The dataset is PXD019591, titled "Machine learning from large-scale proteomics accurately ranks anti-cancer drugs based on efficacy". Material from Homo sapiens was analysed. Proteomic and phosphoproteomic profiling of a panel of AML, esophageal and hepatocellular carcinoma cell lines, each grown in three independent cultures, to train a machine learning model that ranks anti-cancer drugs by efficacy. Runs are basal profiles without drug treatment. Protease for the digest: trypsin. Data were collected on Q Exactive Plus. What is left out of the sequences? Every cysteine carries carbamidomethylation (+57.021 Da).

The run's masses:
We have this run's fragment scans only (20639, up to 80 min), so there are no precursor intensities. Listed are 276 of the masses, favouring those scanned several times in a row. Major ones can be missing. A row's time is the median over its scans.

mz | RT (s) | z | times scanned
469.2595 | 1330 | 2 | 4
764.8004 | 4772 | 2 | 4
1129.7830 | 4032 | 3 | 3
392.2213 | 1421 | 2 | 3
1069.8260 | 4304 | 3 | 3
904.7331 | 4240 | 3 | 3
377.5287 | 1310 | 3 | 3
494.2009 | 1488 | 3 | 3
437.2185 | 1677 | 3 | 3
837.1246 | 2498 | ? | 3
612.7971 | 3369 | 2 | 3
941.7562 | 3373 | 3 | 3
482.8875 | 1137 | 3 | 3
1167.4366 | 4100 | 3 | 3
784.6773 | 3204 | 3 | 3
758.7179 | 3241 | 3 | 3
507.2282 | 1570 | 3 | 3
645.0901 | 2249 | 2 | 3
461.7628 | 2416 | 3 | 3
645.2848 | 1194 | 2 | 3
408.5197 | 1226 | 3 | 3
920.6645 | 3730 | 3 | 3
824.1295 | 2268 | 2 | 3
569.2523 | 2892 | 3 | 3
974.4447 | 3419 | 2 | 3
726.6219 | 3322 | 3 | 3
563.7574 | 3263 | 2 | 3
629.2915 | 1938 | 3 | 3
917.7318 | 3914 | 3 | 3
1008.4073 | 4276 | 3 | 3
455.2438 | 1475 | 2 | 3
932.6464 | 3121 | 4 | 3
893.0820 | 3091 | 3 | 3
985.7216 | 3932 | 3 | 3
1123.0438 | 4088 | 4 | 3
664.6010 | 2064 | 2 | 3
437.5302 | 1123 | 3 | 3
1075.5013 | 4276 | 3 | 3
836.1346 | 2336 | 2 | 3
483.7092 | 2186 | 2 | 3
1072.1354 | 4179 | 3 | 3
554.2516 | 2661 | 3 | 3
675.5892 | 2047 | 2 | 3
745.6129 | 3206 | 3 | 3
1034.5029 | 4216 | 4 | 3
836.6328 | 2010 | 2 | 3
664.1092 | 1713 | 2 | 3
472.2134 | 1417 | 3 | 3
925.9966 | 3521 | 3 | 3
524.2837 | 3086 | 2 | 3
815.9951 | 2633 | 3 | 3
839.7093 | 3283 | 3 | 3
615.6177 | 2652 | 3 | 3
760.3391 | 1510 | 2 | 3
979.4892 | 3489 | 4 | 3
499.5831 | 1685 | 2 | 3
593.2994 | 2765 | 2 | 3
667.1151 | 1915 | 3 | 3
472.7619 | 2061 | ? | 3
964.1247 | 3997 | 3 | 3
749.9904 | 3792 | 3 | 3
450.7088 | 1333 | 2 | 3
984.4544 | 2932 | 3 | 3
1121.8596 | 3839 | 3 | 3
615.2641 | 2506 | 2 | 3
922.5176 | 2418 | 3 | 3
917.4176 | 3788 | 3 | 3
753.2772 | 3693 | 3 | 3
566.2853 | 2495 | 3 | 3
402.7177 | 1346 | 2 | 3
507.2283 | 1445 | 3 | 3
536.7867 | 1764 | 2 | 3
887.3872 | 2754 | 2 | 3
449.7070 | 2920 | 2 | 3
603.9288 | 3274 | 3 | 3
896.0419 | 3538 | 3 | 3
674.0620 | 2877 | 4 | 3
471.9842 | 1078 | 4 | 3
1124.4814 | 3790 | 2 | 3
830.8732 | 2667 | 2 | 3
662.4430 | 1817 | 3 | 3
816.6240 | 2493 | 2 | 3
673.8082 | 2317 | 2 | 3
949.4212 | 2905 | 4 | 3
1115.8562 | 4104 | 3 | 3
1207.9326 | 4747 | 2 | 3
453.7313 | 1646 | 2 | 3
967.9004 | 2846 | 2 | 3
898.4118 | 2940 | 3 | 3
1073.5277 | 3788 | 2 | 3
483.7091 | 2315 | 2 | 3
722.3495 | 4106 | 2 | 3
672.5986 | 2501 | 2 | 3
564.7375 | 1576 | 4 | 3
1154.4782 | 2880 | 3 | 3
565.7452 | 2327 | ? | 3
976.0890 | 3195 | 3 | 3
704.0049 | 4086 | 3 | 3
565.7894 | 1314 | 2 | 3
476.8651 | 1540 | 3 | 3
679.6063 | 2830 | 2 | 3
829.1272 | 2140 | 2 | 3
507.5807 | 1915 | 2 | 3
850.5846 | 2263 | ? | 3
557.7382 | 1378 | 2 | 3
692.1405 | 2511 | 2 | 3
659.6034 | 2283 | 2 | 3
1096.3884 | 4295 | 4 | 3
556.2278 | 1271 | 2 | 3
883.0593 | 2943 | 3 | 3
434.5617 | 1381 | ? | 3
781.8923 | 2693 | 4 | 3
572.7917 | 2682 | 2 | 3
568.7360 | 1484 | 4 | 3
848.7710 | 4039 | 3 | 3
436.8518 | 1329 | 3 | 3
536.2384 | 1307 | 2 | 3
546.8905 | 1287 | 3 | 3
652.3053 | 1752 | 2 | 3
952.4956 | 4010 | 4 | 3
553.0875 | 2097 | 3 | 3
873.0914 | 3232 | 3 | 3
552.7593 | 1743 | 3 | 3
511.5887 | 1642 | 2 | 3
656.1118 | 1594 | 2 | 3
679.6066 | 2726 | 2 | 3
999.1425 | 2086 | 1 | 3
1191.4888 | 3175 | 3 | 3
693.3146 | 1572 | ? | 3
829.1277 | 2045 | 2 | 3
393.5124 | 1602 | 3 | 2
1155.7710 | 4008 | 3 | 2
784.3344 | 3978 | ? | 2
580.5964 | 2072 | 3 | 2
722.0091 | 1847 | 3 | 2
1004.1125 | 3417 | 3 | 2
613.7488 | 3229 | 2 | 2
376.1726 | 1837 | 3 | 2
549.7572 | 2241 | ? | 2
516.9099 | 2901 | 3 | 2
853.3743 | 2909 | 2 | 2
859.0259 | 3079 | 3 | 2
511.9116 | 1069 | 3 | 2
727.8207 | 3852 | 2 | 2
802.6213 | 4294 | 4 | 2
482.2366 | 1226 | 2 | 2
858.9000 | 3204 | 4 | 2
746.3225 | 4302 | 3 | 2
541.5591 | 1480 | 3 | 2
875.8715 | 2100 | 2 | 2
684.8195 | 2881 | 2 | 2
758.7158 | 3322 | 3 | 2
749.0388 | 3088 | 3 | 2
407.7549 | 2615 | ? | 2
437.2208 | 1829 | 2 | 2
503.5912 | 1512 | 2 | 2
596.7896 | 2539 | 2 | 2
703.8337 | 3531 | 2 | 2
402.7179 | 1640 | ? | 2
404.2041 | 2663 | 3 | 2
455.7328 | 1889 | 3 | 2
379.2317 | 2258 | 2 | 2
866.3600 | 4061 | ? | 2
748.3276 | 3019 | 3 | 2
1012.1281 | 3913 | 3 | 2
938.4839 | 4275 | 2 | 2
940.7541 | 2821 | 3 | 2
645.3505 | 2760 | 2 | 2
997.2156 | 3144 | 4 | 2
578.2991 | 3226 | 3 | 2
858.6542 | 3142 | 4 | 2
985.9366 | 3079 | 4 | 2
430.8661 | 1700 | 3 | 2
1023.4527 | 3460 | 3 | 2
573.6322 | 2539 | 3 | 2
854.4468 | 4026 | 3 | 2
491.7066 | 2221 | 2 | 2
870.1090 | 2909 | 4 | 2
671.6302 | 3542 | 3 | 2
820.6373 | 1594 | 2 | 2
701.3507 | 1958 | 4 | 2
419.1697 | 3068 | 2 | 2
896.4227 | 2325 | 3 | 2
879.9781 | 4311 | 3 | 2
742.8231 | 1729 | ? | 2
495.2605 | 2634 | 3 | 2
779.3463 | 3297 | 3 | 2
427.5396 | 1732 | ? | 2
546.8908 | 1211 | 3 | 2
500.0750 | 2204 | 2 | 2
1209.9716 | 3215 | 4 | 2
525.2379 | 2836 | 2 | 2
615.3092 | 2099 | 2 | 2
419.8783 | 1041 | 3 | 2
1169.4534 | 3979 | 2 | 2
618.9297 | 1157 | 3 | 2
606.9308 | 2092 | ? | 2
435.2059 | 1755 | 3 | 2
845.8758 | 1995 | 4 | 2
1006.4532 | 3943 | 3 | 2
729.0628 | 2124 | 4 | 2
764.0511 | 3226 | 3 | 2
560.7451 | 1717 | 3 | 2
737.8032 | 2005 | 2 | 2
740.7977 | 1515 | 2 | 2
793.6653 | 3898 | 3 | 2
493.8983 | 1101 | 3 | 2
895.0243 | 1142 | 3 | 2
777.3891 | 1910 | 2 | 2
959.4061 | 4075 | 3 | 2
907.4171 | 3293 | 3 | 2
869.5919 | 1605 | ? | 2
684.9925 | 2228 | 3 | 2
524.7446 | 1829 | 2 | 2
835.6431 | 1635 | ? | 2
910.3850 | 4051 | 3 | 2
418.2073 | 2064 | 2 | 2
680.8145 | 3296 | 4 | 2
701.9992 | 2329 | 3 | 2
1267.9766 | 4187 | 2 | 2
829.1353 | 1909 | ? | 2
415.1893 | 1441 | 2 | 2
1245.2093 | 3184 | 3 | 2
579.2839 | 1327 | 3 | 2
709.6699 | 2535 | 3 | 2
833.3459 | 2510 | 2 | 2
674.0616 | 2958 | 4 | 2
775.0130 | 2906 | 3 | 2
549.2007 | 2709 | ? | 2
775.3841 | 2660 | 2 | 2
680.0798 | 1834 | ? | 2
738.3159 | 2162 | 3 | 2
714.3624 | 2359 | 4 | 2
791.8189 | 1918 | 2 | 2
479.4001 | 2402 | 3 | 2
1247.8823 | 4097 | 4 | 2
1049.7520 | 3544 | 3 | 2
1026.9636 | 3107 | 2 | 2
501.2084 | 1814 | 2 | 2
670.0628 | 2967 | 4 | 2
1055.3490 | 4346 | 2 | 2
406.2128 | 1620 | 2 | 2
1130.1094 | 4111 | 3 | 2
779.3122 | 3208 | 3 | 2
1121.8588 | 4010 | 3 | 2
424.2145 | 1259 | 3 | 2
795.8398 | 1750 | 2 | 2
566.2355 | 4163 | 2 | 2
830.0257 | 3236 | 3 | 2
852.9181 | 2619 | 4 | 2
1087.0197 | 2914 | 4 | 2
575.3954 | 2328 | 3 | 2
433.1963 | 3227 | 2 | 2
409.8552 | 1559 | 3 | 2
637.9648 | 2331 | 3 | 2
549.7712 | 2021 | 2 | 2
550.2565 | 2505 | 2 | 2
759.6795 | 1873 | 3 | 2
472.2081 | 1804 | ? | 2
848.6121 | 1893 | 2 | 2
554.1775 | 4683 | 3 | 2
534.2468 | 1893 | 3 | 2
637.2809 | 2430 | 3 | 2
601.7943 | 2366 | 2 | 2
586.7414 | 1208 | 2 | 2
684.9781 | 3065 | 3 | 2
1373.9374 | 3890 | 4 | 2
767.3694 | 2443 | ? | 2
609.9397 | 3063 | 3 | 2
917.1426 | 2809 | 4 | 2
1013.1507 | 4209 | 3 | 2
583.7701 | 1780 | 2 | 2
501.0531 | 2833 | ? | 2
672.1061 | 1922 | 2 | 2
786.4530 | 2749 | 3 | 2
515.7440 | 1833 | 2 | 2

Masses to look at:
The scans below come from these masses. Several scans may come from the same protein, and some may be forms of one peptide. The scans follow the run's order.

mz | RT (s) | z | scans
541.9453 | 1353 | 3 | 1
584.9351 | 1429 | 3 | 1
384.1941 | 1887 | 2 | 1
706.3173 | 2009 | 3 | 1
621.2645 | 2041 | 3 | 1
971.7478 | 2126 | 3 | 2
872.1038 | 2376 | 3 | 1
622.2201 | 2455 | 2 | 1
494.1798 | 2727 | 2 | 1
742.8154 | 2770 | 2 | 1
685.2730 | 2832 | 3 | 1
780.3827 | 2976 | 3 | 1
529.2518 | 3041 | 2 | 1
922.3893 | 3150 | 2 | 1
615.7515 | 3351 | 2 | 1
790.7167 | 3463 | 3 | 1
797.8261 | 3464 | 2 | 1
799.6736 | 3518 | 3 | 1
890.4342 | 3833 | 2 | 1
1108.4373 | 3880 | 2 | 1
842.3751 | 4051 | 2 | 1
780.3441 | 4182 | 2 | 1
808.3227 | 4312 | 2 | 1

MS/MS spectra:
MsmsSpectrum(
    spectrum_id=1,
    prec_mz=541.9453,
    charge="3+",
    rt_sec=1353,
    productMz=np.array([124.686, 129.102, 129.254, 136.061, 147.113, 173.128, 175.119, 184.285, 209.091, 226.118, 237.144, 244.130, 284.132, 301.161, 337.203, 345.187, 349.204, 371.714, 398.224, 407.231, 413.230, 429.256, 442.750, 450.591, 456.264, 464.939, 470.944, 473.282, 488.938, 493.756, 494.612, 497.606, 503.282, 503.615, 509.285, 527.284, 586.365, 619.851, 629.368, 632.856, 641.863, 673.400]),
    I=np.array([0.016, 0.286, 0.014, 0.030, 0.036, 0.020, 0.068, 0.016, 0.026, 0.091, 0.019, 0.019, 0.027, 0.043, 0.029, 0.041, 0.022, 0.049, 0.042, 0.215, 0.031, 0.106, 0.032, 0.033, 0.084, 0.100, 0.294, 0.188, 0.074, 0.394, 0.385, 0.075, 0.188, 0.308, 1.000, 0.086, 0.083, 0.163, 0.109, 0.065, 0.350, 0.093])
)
Putative peptide: GRIEAVASS(ph)SLQGLR
Confidence: 0.50
Other candidates: GRIEAVAS(ph)SSLQGLR 0.45
The site of the modification is ambiguous.
Peaks accounted for (first sequence):
  175.119 y1
  237.144 y4²⁺
  337.203 y6²⁺
  349.204 b7²⁺
  371.714 y7-H3PO4²⁺
  473.282 y4
  509.285 prec-H3PO4³⁺
  586.365 y5
  673.400 y6

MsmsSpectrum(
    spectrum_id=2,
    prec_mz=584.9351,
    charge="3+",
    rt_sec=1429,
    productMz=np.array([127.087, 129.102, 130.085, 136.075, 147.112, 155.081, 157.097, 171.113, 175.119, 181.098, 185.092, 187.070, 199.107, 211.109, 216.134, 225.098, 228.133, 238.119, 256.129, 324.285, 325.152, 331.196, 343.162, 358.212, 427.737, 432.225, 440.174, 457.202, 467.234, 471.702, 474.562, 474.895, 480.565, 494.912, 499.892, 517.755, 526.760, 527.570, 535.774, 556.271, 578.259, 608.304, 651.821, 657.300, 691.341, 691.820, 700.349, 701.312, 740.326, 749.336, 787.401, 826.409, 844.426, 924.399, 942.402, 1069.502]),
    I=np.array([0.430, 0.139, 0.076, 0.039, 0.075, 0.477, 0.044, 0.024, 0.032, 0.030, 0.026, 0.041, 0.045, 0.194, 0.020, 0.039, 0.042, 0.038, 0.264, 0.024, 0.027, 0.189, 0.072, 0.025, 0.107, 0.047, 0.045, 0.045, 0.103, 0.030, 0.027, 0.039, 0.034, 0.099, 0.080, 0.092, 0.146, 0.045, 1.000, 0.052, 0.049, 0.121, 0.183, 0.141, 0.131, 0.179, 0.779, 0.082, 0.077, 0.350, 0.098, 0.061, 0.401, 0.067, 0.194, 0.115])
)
Putative peptide: GPTPSGTNVGSSGRS(ph)PSK
Confidence: 0.75
Other candidates: GPTPSGTNVGSS(ph)GRSPSK 0.15; GPTPSGTNVGS(ph)SGRSPSK 0.05
The site of the modification is ambiguous.
Peaks accounted for (first sequence):
  127.087 a2
  129.102 y1-H2O
  130.085 y1-NH3
  147.112 y1
  155.081 b2
  157.097 y3-H2O²⁺
  171.113 PT-CO internal
  181.098 PT-H2O internal
  185.092 PS internal
  199.107 PT internal
  216.134 y2-H2O
  228.133 a3
  238.119 b3-H2O
  256.129 b3
  331.196 y3
  343.162 TPSG internal
  457.202 PSGTN internal
  471.702 y9²⁺
  499.892 y15³⁺
  556.271 PSGTNV internal
  578.259 y11²⁺
  608.304 y13-H3PO4²⁺
  651.821 y14-H3PO4²⁺
  657.300 y13²⁺
  700.349 y15-H3PO4²⁺
  740.326 y15-H2O²⁺
  749.336 y15²⁺
  787.401 y8-H3PO4
  844.426 y9-H3PO4
  924.399 y9-H2O
  942.402 y9

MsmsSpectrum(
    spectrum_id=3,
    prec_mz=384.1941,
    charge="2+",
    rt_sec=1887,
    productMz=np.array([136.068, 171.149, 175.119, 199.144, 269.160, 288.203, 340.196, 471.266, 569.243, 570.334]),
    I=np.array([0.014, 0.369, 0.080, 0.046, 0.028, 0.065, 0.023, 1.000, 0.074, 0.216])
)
Putative peptide: VVGGS(ph)LR
Confidence: 0.99
Other candidates: none close
Peaks accounted for:
  171.149 a2
  175.119 y1
  199.144 b2
  288.203 y2
  471.266 y5-H3PO4
  569.243 y5
  570.334 y6-H3PO4

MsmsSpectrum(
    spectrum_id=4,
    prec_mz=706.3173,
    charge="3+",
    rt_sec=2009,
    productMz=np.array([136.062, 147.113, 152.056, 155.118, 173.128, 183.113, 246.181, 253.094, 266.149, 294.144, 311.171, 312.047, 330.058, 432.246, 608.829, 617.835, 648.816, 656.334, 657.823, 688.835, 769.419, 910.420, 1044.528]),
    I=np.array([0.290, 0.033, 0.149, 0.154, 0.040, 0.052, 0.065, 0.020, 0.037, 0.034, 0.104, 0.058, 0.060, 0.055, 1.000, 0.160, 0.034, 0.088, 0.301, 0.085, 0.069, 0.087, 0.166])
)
Putative peptide: S(ph)IQGSSTSSSASSTLSHGEVK
Confidence: 0.75
Other candidates: none close
Peaks accounted for:
  147.113 y1
  183.113 b2-H3PO4
  246.181 y2
  253.094 a2
  311.171 b3-H3PO4
  432.246 y4
  656.334 y6
  688.835 y14²⁺
  769.419 y7
  910.420 y19-NH3²⁺
  1044.528 y10

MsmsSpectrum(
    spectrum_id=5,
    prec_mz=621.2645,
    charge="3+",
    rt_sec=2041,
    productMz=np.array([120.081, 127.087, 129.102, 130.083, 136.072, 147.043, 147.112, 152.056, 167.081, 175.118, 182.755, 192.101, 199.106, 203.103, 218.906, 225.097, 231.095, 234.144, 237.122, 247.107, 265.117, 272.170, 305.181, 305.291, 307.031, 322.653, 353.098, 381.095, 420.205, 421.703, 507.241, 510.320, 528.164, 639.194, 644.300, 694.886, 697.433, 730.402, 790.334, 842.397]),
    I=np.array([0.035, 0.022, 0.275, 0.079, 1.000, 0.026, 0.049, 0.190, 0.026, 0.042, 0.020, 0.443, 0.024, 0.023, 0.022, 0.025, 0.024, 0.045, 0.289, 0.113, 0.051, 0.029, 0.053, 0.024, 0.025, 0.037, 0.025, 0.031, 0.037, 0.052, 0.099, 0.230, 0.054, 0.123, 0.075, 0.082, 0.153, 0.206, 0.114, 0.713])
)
Putative peptide: YTEFY(ph)HVPTHSDASK
Confidence: 0.95
Other candidates: none close
Peaks accounted for:
  120.081 immonium F
  129.102 y1-H2O
  147.112 y1
  234.144 y2
  237.122 a2
  247.107 b2-H2O
  265.117 b2
  305.181 y3
  322.653 y6²⁺
  420.205 y4
  421.703 y8²⁺
  507.241 y5
  528.164 FY(ph)H internal
  644.300 y6
  790.334 y13-H2O²⁺
  842.397 y8

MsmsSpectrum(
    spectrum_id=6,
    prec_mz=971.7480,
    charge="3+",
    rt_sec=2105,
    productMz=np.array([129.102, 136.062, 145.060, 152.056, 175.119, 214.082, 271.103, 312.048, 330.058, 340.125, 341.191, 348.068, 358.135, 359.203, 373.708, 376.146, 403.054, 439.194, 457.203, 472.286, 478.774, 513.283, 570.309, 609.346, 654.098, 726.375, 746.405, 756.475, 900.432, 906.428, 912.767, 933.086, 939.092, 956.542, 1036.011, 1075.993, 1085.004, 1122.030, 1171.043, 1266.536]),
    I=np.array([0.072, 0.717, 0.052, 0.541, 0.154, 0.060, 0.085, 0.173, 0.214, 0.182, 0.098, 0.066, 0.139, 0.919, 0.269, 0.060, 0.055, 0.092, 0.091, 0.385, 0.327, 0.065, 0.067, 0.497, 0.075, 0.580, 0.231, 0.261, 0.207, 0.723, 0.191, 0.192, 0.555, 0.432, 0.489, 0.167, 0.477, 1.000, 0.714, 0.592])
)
Putative peptide: SGSGSVGN(deam)GS(ph)SRY(ph)SPSQNSPIHHIPSR
Confidence: 0.55
Other candidates: SGSGSVGNGSSRYS(ph)PSQNS(ph)PIHHIPSR with an M+1 precursor 0.15
Peaks accounted for (first sequence):
  145.060 b2
  175.119 y1
  214.082 b3-H2O
  271.103 b4-H2O
  341.191 y3-H2O
  358.135 b5-H2O
  359.203 y3
  373.708 y6²⁺
  376.146 b5
  457.203 b6-H2O
  472.286 y4
  478.774 y8²⁺
  513.283 y9-H2O²⁺
  570.309 y10-H2O²⁺
  609.346 y5
  726.375 y13-H2O²⁺
  746.405 y6
  939.092 prec-H3PO4³⁺
  956.542 y8
  1085.004 y19-H3PO4²⁺

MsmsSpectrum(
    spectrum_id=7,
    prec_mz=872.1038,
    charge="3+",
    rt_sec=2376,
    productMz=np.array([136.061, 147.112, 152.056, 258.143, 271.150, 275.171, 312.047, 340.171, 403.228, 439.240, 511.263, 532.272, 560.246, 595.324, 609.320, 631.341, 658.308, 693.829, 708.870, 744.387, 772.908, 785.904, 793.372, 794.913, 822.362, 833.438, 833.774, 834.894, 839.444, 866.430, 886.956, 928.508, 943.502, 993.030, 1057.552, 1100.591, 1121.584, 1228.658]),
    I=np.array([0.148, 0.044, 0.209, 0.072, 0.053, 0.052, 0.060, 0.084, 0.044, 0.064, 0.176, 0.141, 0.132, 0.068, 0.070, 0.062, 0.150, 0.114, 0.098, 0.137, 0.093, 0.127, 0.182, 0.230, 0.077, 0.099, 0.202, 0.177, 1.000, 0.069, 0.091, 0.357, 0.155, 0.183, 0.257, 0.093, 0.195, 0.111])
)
Putative peptide: RNS(ph)VERPAEPVAGAATPSLVEQQK
Confidence: 0.99
Other candidates: none close
Peaks accounted for:
  147.112 y1
  258.143 y2-NH3
  271.150 b2
  275.171 y2
  340.171 b3-H3PO4
  403.228 y3
  439.240 b4-H3PO4
  511.263 b9-H3PO4²⁺
  532.272 y4
  560.246 b9²⁺
  609.320 b11-H3PO4²⁺
  631.341 y5
  658.308 b11²⁺
  693.829 b12²⁺
  708.870 b14-H3PO4²⁺
  744.387 b15-H3PO4²⁺
  793.372 b15²⁺
  794.913 b16-H3PO4²⁺
  822.362 b6
  834.894 b16-H2O²⁺
  839.444 prec-H3PO4³⁺
  866.430 prec-NH3³⁺
  886.956 b18-H3PO4²⁺
  928.508 y8
  943.502 b19-H3PO4²⁺
  993.030 b20-H3PO4²⁺
  1057.552 b21-H3PO4²⁺
  1100.591 y10
  1121.584 b22-H3PO4²⁺
  1228.658 y12

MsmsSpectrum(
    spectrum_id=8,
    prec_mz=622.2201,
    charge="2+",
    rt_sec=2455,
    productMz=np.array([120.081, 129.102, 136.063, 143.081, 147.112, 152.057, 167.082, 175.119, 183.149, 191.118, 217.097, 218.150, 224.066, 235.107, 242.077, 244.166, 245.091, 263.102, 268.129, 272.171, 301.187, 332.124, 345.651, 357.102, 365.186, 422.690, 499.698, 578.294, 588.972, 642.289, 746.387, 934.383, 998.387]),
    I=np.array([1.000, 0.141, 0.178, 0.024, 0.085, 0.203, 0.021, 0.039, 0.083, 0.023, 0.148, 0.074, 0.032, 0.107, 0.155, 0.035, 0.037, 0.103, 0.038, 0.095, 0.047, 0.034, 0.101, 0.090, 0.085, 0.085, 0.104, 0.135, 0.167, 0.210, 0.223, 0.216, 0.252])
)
Putative peptide: FDS(ph)GDYNM(ox)AK
Confidence: 0.99
Other candidates: none close
Peaks accounted for:
  120.081 immonium F
  129.102 y1-H2O
  147.112 y1
  218.150 y2
  235.107 a2
  245.091 b2-H2O
  263.102 b2
  301.187 y3-CH4SO
  332.124 b3-H3PO4
  365.186 y3
  499.698 y9-H3PO4²⁺
  578.294 y5-CH4SO
  642.289 y5
  998.387 y9-H3PO4

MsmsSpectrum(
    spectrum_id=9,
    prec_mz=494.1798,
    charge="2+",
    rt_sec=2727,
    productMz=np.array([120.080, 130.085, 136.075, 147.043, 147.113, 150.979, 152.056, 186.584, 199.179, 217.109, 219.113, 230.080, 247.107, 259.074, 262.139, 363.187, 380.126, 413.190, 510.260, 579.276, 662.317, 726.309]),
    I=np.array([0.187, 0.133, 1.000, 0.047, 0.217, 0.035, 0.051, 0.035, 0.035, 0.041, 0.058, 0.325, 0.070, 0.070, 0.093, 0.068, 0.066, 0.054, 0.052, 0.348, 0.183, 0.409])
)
Putative peptide: YM(ox)S(ph)FTDK
Confidence: 0.98
Other candidates: none close
Peaks accounted for:
  120.080 immonium F
  130.085 y1-NH3
  136.075 immonium Y
  147.113 y1
  247.107 b2-CH4SO
  262.139 y2
  363.187 y3
  380.126 b3-H3PO4
  510.260 y4
  579.276 y5-H3PO4
  726.309 y6-H3PO4

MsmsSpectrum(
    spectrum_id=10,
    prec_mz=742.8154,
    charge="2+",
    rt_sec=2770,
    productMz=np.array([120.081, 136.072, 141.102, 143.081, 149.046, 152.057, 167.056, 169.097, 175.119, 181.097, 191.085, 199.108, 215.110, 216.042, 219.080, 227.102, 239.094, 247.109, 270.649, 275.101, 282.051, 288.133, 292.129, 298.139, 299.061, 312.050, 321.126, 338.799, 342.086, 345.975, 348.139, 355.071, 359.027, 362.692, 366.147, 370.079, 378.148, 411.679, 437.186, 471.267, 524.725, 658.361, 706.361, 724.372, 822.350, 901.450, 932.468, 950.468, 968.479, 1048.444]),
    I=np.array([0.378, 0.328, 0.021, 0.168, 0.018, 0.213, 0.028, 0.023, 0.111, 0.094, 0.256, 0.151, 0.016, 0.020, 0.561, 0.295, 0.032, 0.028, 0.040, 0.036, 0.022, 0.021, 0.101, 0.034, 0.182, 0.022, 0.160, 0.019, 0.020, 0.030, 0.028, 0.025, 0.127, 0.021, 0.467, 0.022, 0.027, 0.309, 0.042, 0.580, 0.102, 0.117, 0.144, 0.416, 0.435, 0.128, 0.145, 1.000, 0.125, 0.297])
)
Putative peptide: SMFAPEPSS(ph)PGAAR
Confidence: 0.75
Other candidates: SMFAPEPS(ph)SPGAAR 0.05
The site of the modification is ambiguous.
Peaks accounted for (first sequence):
  120.081 immonium F
  141.102 AP-CO internal
  143.081 AA internal
  169.097 AP internal
  175.119 y1
  191.085 a2
  199.108 PE-CO internal
  219.080 b2
  227.102 PE internal
  298.139 APE internal
  348.139 b3-H2O
  362.692 y8-H3PO4²⁺
  366.147 b3
  411.679 y8²⁺
  437.186 b4
  471.267 y5
  524.725 y10²⁺
  724.372 y8-H3PO4
  822.350 y8
  950.468 y10-H3PO4
  1048.444 y10

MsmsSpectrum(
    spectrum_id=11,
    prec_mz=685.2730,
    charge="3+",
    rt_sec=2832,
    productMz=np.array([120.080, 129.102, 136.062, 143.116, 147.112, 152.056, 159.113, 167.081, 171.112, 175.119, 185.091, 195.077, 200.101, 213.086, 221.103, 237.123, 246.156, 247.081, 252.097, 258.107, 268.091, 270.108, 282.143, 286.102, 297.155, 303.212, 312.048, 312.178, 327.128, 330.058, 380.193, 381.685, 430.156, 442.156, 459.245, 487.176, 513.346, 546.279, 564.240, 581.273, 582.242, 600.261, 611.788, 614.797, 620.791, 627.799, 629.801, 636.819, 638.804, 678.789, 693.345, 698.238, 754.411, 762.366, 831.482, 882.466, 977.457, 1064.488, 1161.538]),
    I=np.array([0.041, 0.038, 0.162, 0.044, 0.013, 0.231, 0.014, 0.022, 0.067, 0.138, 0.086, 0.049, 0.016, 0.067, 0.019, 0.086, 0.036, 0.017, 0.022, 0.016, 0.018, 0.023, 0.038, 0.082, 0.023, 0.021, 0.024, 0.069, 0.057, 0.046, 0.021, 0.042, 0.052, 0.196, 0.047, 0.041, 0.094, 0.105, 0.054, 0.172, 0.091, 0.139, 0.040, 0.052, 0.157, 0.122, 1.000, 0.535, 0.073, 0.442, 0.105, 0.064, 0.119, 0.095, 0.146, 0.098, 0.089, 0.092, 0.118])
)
Putative peptide: LGGS(ph)TSDPPSSQS(ph)FSFHR
Confidence: 0.50
Other candidates: LGGST(ph)SDPPSSQS(ph)FSFHR 0.25; LGGSTS(ph)DPPSSQS(ph)FSFHR 0.20
The site of the modification is ambiguous.
Peaks accounted for (first sequence):
  120.080 immonium F
  143.116 a2
  167.081 PS-H2O internal
  171.112 b2
  175.119 y1
  185.091 PS internal
  213.086 DP internal
  282.143 PPS internal
  297.155 b4-H3PO4
  312.178 y2
  381.685 y6-H3PO4²⁺
  459.245 y3
  546.279 y4
  581.273 y10-H3PO4²⁺
  600.261 b7-H3PO4
  629.801 y11-H3PO4²⁺
  678.789 y11²⁺
  693.345 y5
  698.238 b7
  762.366 y6-H3PO4
  977.457 y8-H3PO4
  1064.488 y9-H3PO4
  1161.538 y10-H3PO4

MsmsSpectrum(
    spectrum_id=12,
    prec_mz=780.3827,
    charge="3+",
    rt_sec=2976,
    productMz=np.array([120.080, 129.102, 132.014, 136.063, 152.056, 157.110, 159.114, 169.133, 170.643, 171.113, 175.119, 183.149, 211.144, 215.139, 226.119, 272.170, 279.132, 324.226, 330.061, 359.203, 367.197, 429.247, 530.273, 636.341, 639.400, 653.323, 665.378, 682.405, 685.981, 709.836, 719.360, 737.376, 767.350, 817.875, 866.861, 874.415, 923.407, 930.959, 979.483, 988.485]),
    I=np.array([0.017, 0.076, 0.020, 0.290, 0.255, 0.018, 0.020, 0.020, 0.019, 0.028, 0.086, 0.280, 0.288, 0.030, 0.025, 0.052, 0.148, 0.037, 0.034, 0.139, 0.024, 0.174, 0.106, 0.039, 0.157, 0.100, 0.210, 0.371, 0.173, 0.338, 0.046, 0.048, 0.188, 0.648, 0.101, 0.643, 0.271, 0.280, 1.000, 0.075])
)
Putative peptide: LGLPLLTDCAQPSRPHGS(ph)PSR
Confidence: 0.75
Other candidates: LGLPLLTDCAQPS(ph)RPHGSPSR 0.20
The site of the modification is ambiguous.
Peaks accounted for (first sequence):
  157.110 y1-H2O
  171.113 b2
  175.119 y1
  183.149 LP-CO internal
  211.144 LP internal
  215.139 LT internal
  226.119 QP internal
  324.226 LPL internal
  359.203 y3
  530.273 y10-H3PO4²⁺
  685.981 y18³⁺
  709.836 y13-H3PO4²⁺
  719.360 y7-H3PO4
  767.350 y14-H3PO4²⁺
  817.875 y15-H3PO4²⁺
  866.861 y15²⁺
  874.415 y16-H3PO4²⁺
  923.407 y16²⁺
  930.959 y17-H3PO4²⁺
  979.483 y18-H3PO4²⁺

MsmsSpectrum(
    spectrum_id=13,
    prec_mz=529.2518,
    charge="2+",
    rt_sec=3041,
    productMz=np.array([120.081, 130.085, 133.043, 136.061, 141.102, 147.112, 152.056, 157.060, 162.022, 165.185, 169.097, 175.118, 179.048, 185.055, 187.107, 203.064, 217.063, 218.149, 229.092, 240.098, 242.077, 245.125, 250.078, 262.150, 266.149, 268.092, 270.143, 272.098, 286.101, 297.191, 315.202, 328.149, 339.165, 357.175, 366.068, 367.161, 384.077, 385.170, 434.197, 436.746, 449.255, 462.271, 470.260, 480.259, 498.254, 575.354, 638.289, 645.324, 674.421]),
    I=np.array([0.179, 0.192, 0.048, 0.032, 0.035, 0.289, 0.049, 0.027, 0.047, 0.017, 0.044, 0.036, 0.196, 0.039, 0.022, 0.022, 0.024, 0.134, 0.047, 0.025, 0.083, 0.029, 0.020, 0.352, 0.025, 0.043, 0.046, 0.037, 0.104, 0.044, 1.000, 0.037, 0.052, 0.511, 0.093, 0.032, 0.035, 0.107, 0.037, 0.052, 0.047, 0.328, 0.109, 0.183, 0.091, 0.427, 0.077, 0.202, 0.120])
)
Putative peptide: S(ph)DTVLFPAK
Confidence: 0.60
Other candidates: SDT(ph)VLFPAK 0.35
The site of the modification is ambiguous.
Peaks accounted for (first sequence):
  120.081 immonium F
  130.085 y1-NH3
  141.102 PA-CO internal
  147.112 y1
  169.097 PA internal
  185.055 b2-H3PO4
  218.149 y2
  286.101 b3-H3PO4
  297.191 y3-H2O
  315.202 y3
  366.068 b3-H2O
  384.077 b3
  385.170 b4-H3PO4
  436.746 y8-H2O²⁺
  462.271 y4
  480.259 prec-H3PO4²⁺
  498.254 b5-H3PO4
  575.354 y5
  645.324 b6-H3PO4
  674.421 y6

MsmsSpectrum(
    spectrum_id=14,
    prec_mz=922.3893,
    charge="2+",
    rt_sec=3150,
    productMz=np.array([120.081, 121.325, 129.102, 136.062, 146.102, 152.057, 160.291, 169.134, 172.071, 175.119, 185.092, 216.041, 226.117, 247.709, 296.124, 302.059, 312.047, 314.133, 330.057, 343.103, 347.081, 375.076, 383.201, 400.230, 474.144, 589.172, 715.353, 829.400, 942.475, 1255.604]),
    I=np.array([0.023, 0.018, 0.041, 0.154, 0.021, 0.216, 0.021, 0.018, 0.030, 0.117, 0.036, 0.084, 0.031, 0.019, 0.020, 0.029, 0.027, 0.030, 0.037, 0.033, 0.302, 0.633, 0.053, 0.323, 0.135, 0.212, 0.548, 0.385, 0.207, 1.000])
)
Putative peptide: MY(ph)VDPSEINPSMPQR
Confidence: 0.99
Other candidates: none close
Peaks accounted for:
  175.119 y1
  185.092 PS internal
  216.041 immonium Y(ph)
  226.117 PQ internal
  296.124 PSE-H2O internal
  314.133 PSE internal
  343.103 Y(ph)V internal
  347.081 a2
  375.076 b2
  383.201 y3-NH3
  400.230 y3
  474.144 b3
  589.172 b4
  715.353 y6
  829.400 y7
  942.475 y8
  1255.604 y11

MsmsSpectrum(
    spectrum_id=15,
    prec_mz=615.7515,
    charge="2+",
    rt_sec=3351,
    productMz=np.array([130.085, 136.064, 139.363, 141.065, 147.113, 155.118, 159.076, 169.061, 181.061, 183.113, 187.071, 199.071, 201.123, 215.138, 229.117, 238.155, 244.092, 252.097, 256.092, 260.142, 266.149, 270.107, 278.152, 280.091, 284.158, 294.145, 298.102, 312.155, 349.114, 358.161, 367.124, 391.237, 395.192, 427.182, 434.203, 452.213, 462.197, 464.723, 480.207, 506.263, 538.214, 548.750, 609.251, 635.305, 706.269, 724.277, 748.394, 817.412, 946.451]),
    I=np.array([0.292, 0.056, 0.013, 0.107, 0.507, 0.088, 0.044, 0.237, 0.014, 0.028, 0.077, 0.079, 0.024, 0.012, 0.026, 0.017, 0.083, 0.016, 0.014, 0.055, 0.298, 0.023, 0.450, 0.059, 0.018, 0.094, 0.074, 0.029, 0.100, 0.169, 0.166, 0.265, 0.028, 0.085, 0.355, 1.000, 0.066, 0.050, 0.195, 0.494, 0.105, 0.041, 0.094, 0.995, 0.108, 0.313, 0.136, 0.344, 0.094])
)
Putative peptide: EGES(ph)LEDLMK
Confidence: 0.99
Other candidates: none close
Peaks accounted for:
  130.085 y1-NH3
  147.113 y1
  159.076 a2
  169.061 b2-H2O
  187.071 b2
  201.123 DL-CO internal
  229.117 DL internal
  260.142 y2-H2O
  278.152 y2
  298.102 b3-H2O
  358.161 LED internal
  391.237 y3
  506.263 y4
  635.305 y5
  748.394 y6
  817.412 y7-H3PO4
  946.451 y8-H3PO4

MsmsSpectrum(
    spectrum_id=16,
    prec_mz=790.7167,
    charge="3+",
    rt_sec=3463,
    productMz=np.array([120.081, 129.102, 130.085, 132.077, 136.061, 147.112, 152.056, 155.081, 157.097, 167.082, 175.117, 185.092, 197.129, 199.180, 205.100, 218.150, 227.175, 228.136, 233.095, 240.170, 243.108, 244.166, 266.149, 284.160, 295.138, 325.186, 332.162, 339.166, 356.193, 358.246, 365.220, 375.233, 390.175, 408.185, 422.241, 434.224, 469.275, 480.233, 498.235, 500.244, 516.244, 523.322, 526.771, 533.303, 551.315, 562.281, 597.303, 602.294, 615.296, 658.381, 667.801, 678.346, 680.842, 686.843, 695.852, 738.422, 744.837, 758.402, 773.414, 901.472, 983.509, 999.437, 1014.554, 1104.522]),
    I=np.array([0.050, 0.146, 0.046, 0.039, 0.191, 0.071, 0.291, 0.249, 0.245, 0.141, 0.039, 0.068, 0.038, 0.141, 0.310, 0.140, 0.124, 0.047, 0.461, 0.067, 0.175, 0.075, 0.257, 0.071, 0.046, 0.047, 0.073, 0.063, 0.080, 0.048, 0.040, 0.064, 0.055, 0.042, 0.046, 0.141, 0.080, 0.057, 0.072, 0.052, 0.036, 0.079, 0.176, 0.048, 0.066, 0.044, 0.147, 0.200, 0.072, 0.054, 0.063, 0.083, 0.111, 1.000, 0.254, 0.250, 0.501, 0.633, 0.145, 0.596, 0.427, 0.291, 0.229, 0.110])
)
Putative peptide: GGGALLGDRWILT(ph)AAHT(ph)IYPK
Confidence: 0.25
Other candidates: GGGALLGDRWILT(ph)AAHT(ph)LYPK 0.25; GGGALLGDRWILT(ph)AAHTIY(ph)PK 0.20; GGGALLGDRWILTAAHT(ph)IY(ph)PK 0.15
Peaks accounted for (first sequence):
  129.102 y1-H2O
  130.085 y1-NH3
  147.112 y1
  243.108 b4
  244.166 y2
  356.193 b5
  469.275 b6
  686.843 b13-H2O²⁺
  695.852 b13²⁺
  983.509 b10

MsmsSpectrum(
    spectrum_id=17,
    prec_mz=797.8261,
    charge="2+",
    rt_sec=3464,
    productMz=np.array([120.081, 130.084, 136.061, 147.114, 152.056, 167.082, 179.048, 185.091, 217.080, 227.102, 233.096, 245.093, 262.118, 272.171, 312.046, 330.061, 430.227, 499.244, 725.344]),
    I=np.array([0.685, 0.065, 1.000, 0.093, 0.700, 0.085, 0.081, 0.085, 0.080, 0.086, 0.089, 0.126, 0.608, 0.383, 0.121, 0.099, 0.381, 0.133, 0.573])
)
Putative peptide: FNFESFPES(ph)PGEK
Confidence: 0.90
Other candidates: none close
Peaks accounted for:
  120.081 immonium F
  130.084 y1-NH3
  147.114 y1
  217.080 ES internal
  227.102 PE internal
  245.093 b2-NH3
  262.118 b2
  430.227 y4
  499.244 y5-H3PO4
  725.344 y7-H3PO4

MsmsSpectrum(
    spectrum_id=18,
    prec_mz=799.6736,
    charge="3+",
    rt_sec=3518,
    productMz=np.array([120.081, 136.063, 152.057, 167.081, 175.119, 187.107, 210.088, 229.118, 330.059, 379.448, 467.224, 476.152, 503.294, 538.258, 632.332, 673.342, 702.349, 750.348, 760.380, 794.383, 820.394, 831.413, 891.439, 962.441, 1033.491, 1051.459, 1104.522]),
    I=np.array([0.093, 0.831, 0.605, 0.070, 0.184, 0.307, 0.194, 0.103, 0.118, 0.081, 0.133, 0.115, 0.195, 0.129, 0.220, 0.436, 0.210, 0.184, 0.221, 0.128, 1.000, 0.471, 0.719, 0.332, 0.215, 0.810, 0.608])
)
Putative peptide: S(ph)KSEQYDLDSLCAGMEQSLR
Confidence: 0.35
Other candidates: SKSEQY(ph)DLDSLCAGMEQSLR 0.25; SKS(ph)EQYDLDSLCAGMEQSLR 0.25; SKSEQYDLDS(ph)LCAGMEQSLR 0.05
The site of the modification is ambiguous.
Peaks accounted for (first sequence):
  175.119 y1
  467.224 b8-H3PO4²⁺
  503.294 y4
  632.332 y5
  820.394 y7
  891.439 y8
  1051.459 y9

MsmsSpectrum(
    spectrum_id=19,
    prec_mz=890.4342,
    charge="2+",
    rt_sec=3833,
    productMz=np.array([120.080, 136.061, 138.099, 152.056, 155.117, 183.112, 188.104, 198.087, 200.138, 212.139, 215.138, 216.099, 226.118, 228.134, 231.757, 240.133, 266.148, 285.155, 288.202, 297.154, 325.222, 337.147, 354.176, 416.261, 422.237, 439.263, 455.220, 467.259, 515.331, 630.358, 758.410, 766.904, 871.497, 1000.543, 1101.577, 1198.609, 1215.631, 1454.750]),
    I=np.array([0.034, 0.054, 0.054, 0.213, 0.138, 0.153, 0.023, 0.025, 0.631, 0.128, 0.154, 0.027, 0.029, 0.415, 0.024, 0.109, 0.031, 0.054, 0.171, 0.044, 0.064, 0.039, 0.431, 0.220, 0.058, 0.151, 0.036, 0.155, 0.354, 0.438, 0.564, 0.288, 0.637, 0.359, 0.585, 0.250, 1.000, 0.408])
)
Putative peptide: NLGS(ph)INTELQDVQRI
Confidence: 0.99
Other candidates: none close
Peaks accounted for:
  188.104 NT-CO internal
  198.087 NT-H2O internal
  200.138 a2
  216.099 NT internal
  228.134 b2
  285.155 b3
  288.202 y2
  354.176 b4-H3PO4
  416.261 y3
  467.259 b5-H3PO4
  515.331 y4
  630.358 y5
  758.410 y6
  871.497 y7
  1000.543 y8
  1101.577 y9
  1198.609 y10-NH3
  1215.631 y10
  1454.750 y13-H3PO4

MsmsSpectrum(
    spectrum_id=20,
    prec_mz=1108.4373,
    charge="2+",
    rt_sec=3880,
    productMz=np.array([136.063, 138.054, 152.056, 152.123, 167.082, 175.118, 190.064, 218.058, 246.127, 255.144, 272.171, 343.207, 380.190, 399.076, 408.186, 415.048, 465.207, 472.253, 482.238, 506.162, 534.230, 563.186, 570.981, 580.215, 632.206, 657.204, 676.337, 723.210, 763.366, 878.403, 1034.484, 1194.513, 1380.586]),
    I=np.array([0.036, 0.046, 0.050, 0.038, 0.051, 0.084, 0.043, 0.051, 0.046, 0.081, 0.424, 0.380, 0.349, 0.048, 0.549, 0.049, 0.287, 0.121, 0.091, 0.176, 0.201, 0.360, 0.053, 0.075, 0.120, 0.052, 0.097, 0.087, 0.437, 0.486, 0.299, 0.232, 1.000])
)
Putative peptide: (pyro)-QNS(ph)LGCIGECGVDSGFEAPR
Confidence: 0.99
Other candidates: none close
Peaks accounted for:
  175.118 y1
  190.064 GC-CO internal
  218.058 GC internal
  255.144 y2-NH3
  272.171 y2
  343.207 y3
  408.186 b4-H3PO4
  465.207 b5-H3PO4
  472.253 y4
  506.162 b4
  563.186 b5
  676.337 y6
  723.210 b6
  763.366 y7
  878.403 y8
  1034.484 y10
  1194.513 y11
  1380.586 y13

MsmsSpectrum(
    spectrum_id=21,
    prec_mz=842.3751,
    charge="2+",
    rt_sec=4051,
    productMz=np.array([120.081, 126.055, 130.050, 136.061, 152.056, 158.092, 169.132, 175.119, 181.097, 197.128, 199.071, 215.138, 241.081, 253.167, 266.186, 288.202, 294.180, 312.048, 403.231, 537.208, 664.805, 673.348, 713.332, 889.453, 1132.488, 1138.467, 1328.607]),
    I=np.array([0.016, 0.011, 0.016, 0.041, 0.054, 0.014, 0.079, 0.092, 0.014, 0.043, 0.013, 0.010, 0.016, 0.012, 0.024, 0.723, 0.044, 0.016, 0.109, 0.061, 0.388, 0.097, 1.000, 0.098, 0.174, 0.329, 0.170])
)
Putative peptide: (ac)-SEPPVY(ph)CNLVDLR
Confidence: 0.99
Other candidates: none close
Peaks accounted for:
  130.050 b1
  158.092 y1-NH3
  169.132 PV-CO internal
  175.119 y1
  197.128 PV internal
  241.081 b2-H2O
  288.202 y2
  294.180 PPV internal
  403.231 y3
  537.208 PPVY(ph) internal
  664.805 y10²⁺
  713.332 y11²⁺
  889.453 y7
  1132.488 y8
  1328.607 y10

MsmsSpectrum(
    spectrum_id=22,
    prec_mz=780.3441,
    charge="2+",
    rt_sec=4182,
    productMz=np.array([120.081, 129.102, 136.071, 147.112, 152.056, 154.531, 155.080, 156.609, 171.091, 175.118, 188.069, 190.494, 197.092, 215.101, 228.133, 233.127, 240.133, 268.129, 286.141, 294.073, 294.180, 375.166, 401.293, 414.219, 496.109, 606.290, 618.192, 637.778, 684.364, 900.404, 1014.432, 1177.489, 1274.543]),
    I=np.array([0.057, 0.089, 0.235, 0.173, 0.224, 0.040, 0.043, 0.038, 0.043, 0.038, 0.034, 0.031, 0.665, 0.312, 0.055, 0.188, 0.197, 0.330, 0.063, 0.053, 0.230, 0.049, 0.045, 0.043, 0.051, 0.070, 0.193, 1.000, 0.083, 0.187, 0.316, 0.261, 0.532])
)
Putative peptide: (ac)-ATAPYNY(ph)SYIFK
Confidence: 0.65
Other candidates: (ac)-ATAPYNYSY(ph)IFK 0.30
The site of the modification is ambiguous.
Peaks accounted for (first sequence):
  120.081 immonium F
  129.102 y1-H2O
  147.112 y1
  197.092 b2-H2O
  215.101 b2
  268.129 b3-H2O
  286.141 b3
  294.180 y2
  375.166 PYN internal
  618.192 PYNY(ph) internal
  637.778 y9²⁺
  1014.432 y7
  1177.489 y8
  1274.543 y9

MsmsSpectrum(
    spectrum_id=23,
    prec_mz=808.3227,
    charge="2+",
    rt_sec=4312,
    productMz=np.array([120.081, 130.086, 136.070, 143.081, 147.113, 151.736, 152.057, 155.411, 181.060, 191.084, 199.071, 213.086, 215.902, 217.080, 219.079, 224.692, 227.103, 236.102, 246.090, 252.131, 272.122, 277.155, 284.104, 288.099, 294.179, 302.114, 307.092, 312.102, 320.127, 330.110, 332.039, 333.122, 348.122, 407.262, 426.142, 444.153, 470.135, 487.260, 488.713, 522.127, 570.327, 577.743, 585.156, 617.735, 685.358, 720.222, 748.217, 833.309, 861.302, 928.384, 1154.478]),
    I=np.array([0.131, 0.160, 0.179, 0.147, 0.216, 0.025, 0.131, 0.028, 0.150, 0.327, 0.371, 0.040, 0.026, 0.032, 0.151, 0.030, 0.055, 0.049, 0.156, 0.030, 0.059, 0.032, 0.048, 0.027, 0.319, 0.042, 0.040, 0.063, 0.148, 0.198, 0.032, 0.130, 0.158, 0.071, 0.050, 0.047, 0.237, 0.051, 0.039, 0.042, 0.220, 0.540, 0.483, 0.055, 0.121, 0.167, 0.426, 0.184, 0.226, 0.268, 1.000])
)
Putative peptide: (ac)-SSMNPEY(ph)DYLFK
Confidence: 0.99
Other candidates: none close
Peaks accounted for:
  120.081 immonium F
  130.086 y1-NH3
  147.113 y1
  191.084 SM-CO internal
  199.071 b2-H2O
  217.080 b2
  219.079 SM internal
  227.103 PE internal
  246.090 MN internal
  277.155 y2-NH3
  294.179 y2
  320.127 a3
  330.110 b3-H2O
  333.122 SMN internal
  348.122 b3
  407.262 y3
  444.153 b4-H2O
  522.127 Y(ph)DY internal
  570.327 y4
  577.743 y8²⁺
  585.156 PEY(ph)D internal
  685.358 y5
  748.217 PEY(ph)DY internal
  861.302 PEY(ph)DYL internal
  928.384 y6
  1154.478 y8

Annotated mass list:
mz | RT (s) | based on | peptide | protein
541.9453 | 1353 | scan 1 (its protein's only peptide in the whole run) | GRIEAVASS(ph)SLQGLR (site uncertain) | NYX (rests on one peptide)
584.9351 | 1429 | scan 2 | GPTPSGTNVGSSGRS(ph)PSK (site uncertain) | SEC61B
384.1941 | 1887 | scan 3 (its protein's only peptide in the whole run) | VVGGS(ph)LR | PTPN1 (rests on one peptide)
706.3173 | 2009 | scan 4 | S(ph)IQGSSTSSSASSTLSHGEVK (uncertain) | DIP2B, if the peptide is right
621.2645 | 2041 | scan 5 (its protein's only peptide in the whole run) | YTEFY(ph)HVPTHSDASK | PDLIM5 (rests on one peptide)
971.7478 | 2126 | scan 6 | SGSGSVGN(deam)GS(ph)SRY(ph)SPSQNSPIHHIPSR (uncertain) | BCLAF1, if the peptide is right
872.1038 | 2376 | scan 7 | RNS(ph)VERPAEPVAGAATPSLVEQQK | DIDO1
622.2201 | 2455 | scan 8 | FDS(ph)GDYNM(ox)AK | ENSA (or a close relative)
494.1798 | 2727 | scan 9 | YM(ox)S(ph)FTDK | PAK1
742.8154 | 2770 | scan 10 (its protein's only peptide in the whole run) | SMFAPEPSS(ph)PGAAR (site uncertain) | GTPBP1 (rests on one peptide)
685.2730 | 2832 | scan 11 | LGGS(ph)TSDPPSSQS(ph)FSFHR (site uncertain) | SNTB1
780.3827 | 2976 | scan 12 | LGLPLLTDCAQPSRPHGS(ph)PSR (site uncertain) | ELL
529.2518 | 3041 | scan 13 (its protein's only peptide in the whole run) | S(ph)DTVLFPAK (site uncertain) | DBF4 (rests on one peptide)
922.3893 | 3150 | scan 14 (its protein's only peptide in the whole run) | MY(ph)VDPSEINPSMPQR | PLCG2 (rests on one peptide)
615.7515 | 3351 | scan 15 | EGES(ph)LEDLMK | LCP1
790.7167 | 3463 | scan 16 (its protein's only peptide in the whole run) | GGGALLGDRWILT(ph)AAHT(ph)IYPK (site uncertain) | C1RL (or a close relative) (rests on one peptide)
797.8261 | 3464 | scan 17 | FNFESFPES(ph)PGEK | TRAPPC9
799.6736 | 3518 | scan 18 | S(ph)KSEQYDLDSLCAGMEQSLR (site uncertain) | LATS2
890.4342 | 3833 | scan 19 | NLGS(ph)INTELQDVQRI | SEC22B
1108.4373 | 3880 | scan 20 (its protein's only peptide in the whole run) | (pyro)-QNS(ph)LGCIGECGVDSGFEAPR | MEX3A (rests on one peptide)
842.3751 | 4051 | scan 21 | (ac)-SEPPVY(ph)CNLVDLR | ARHGAP9
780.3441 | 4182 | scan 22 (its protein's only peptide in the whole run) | (ac)-ATAPYNY(ph)SYIFK (site uncertain) | RAB14 (rests on one peptide)
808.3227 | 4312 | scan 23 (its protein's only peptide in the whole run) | (ac)-SSMNPEY(ph)DYLFK | RAB1A (rests on one peptide)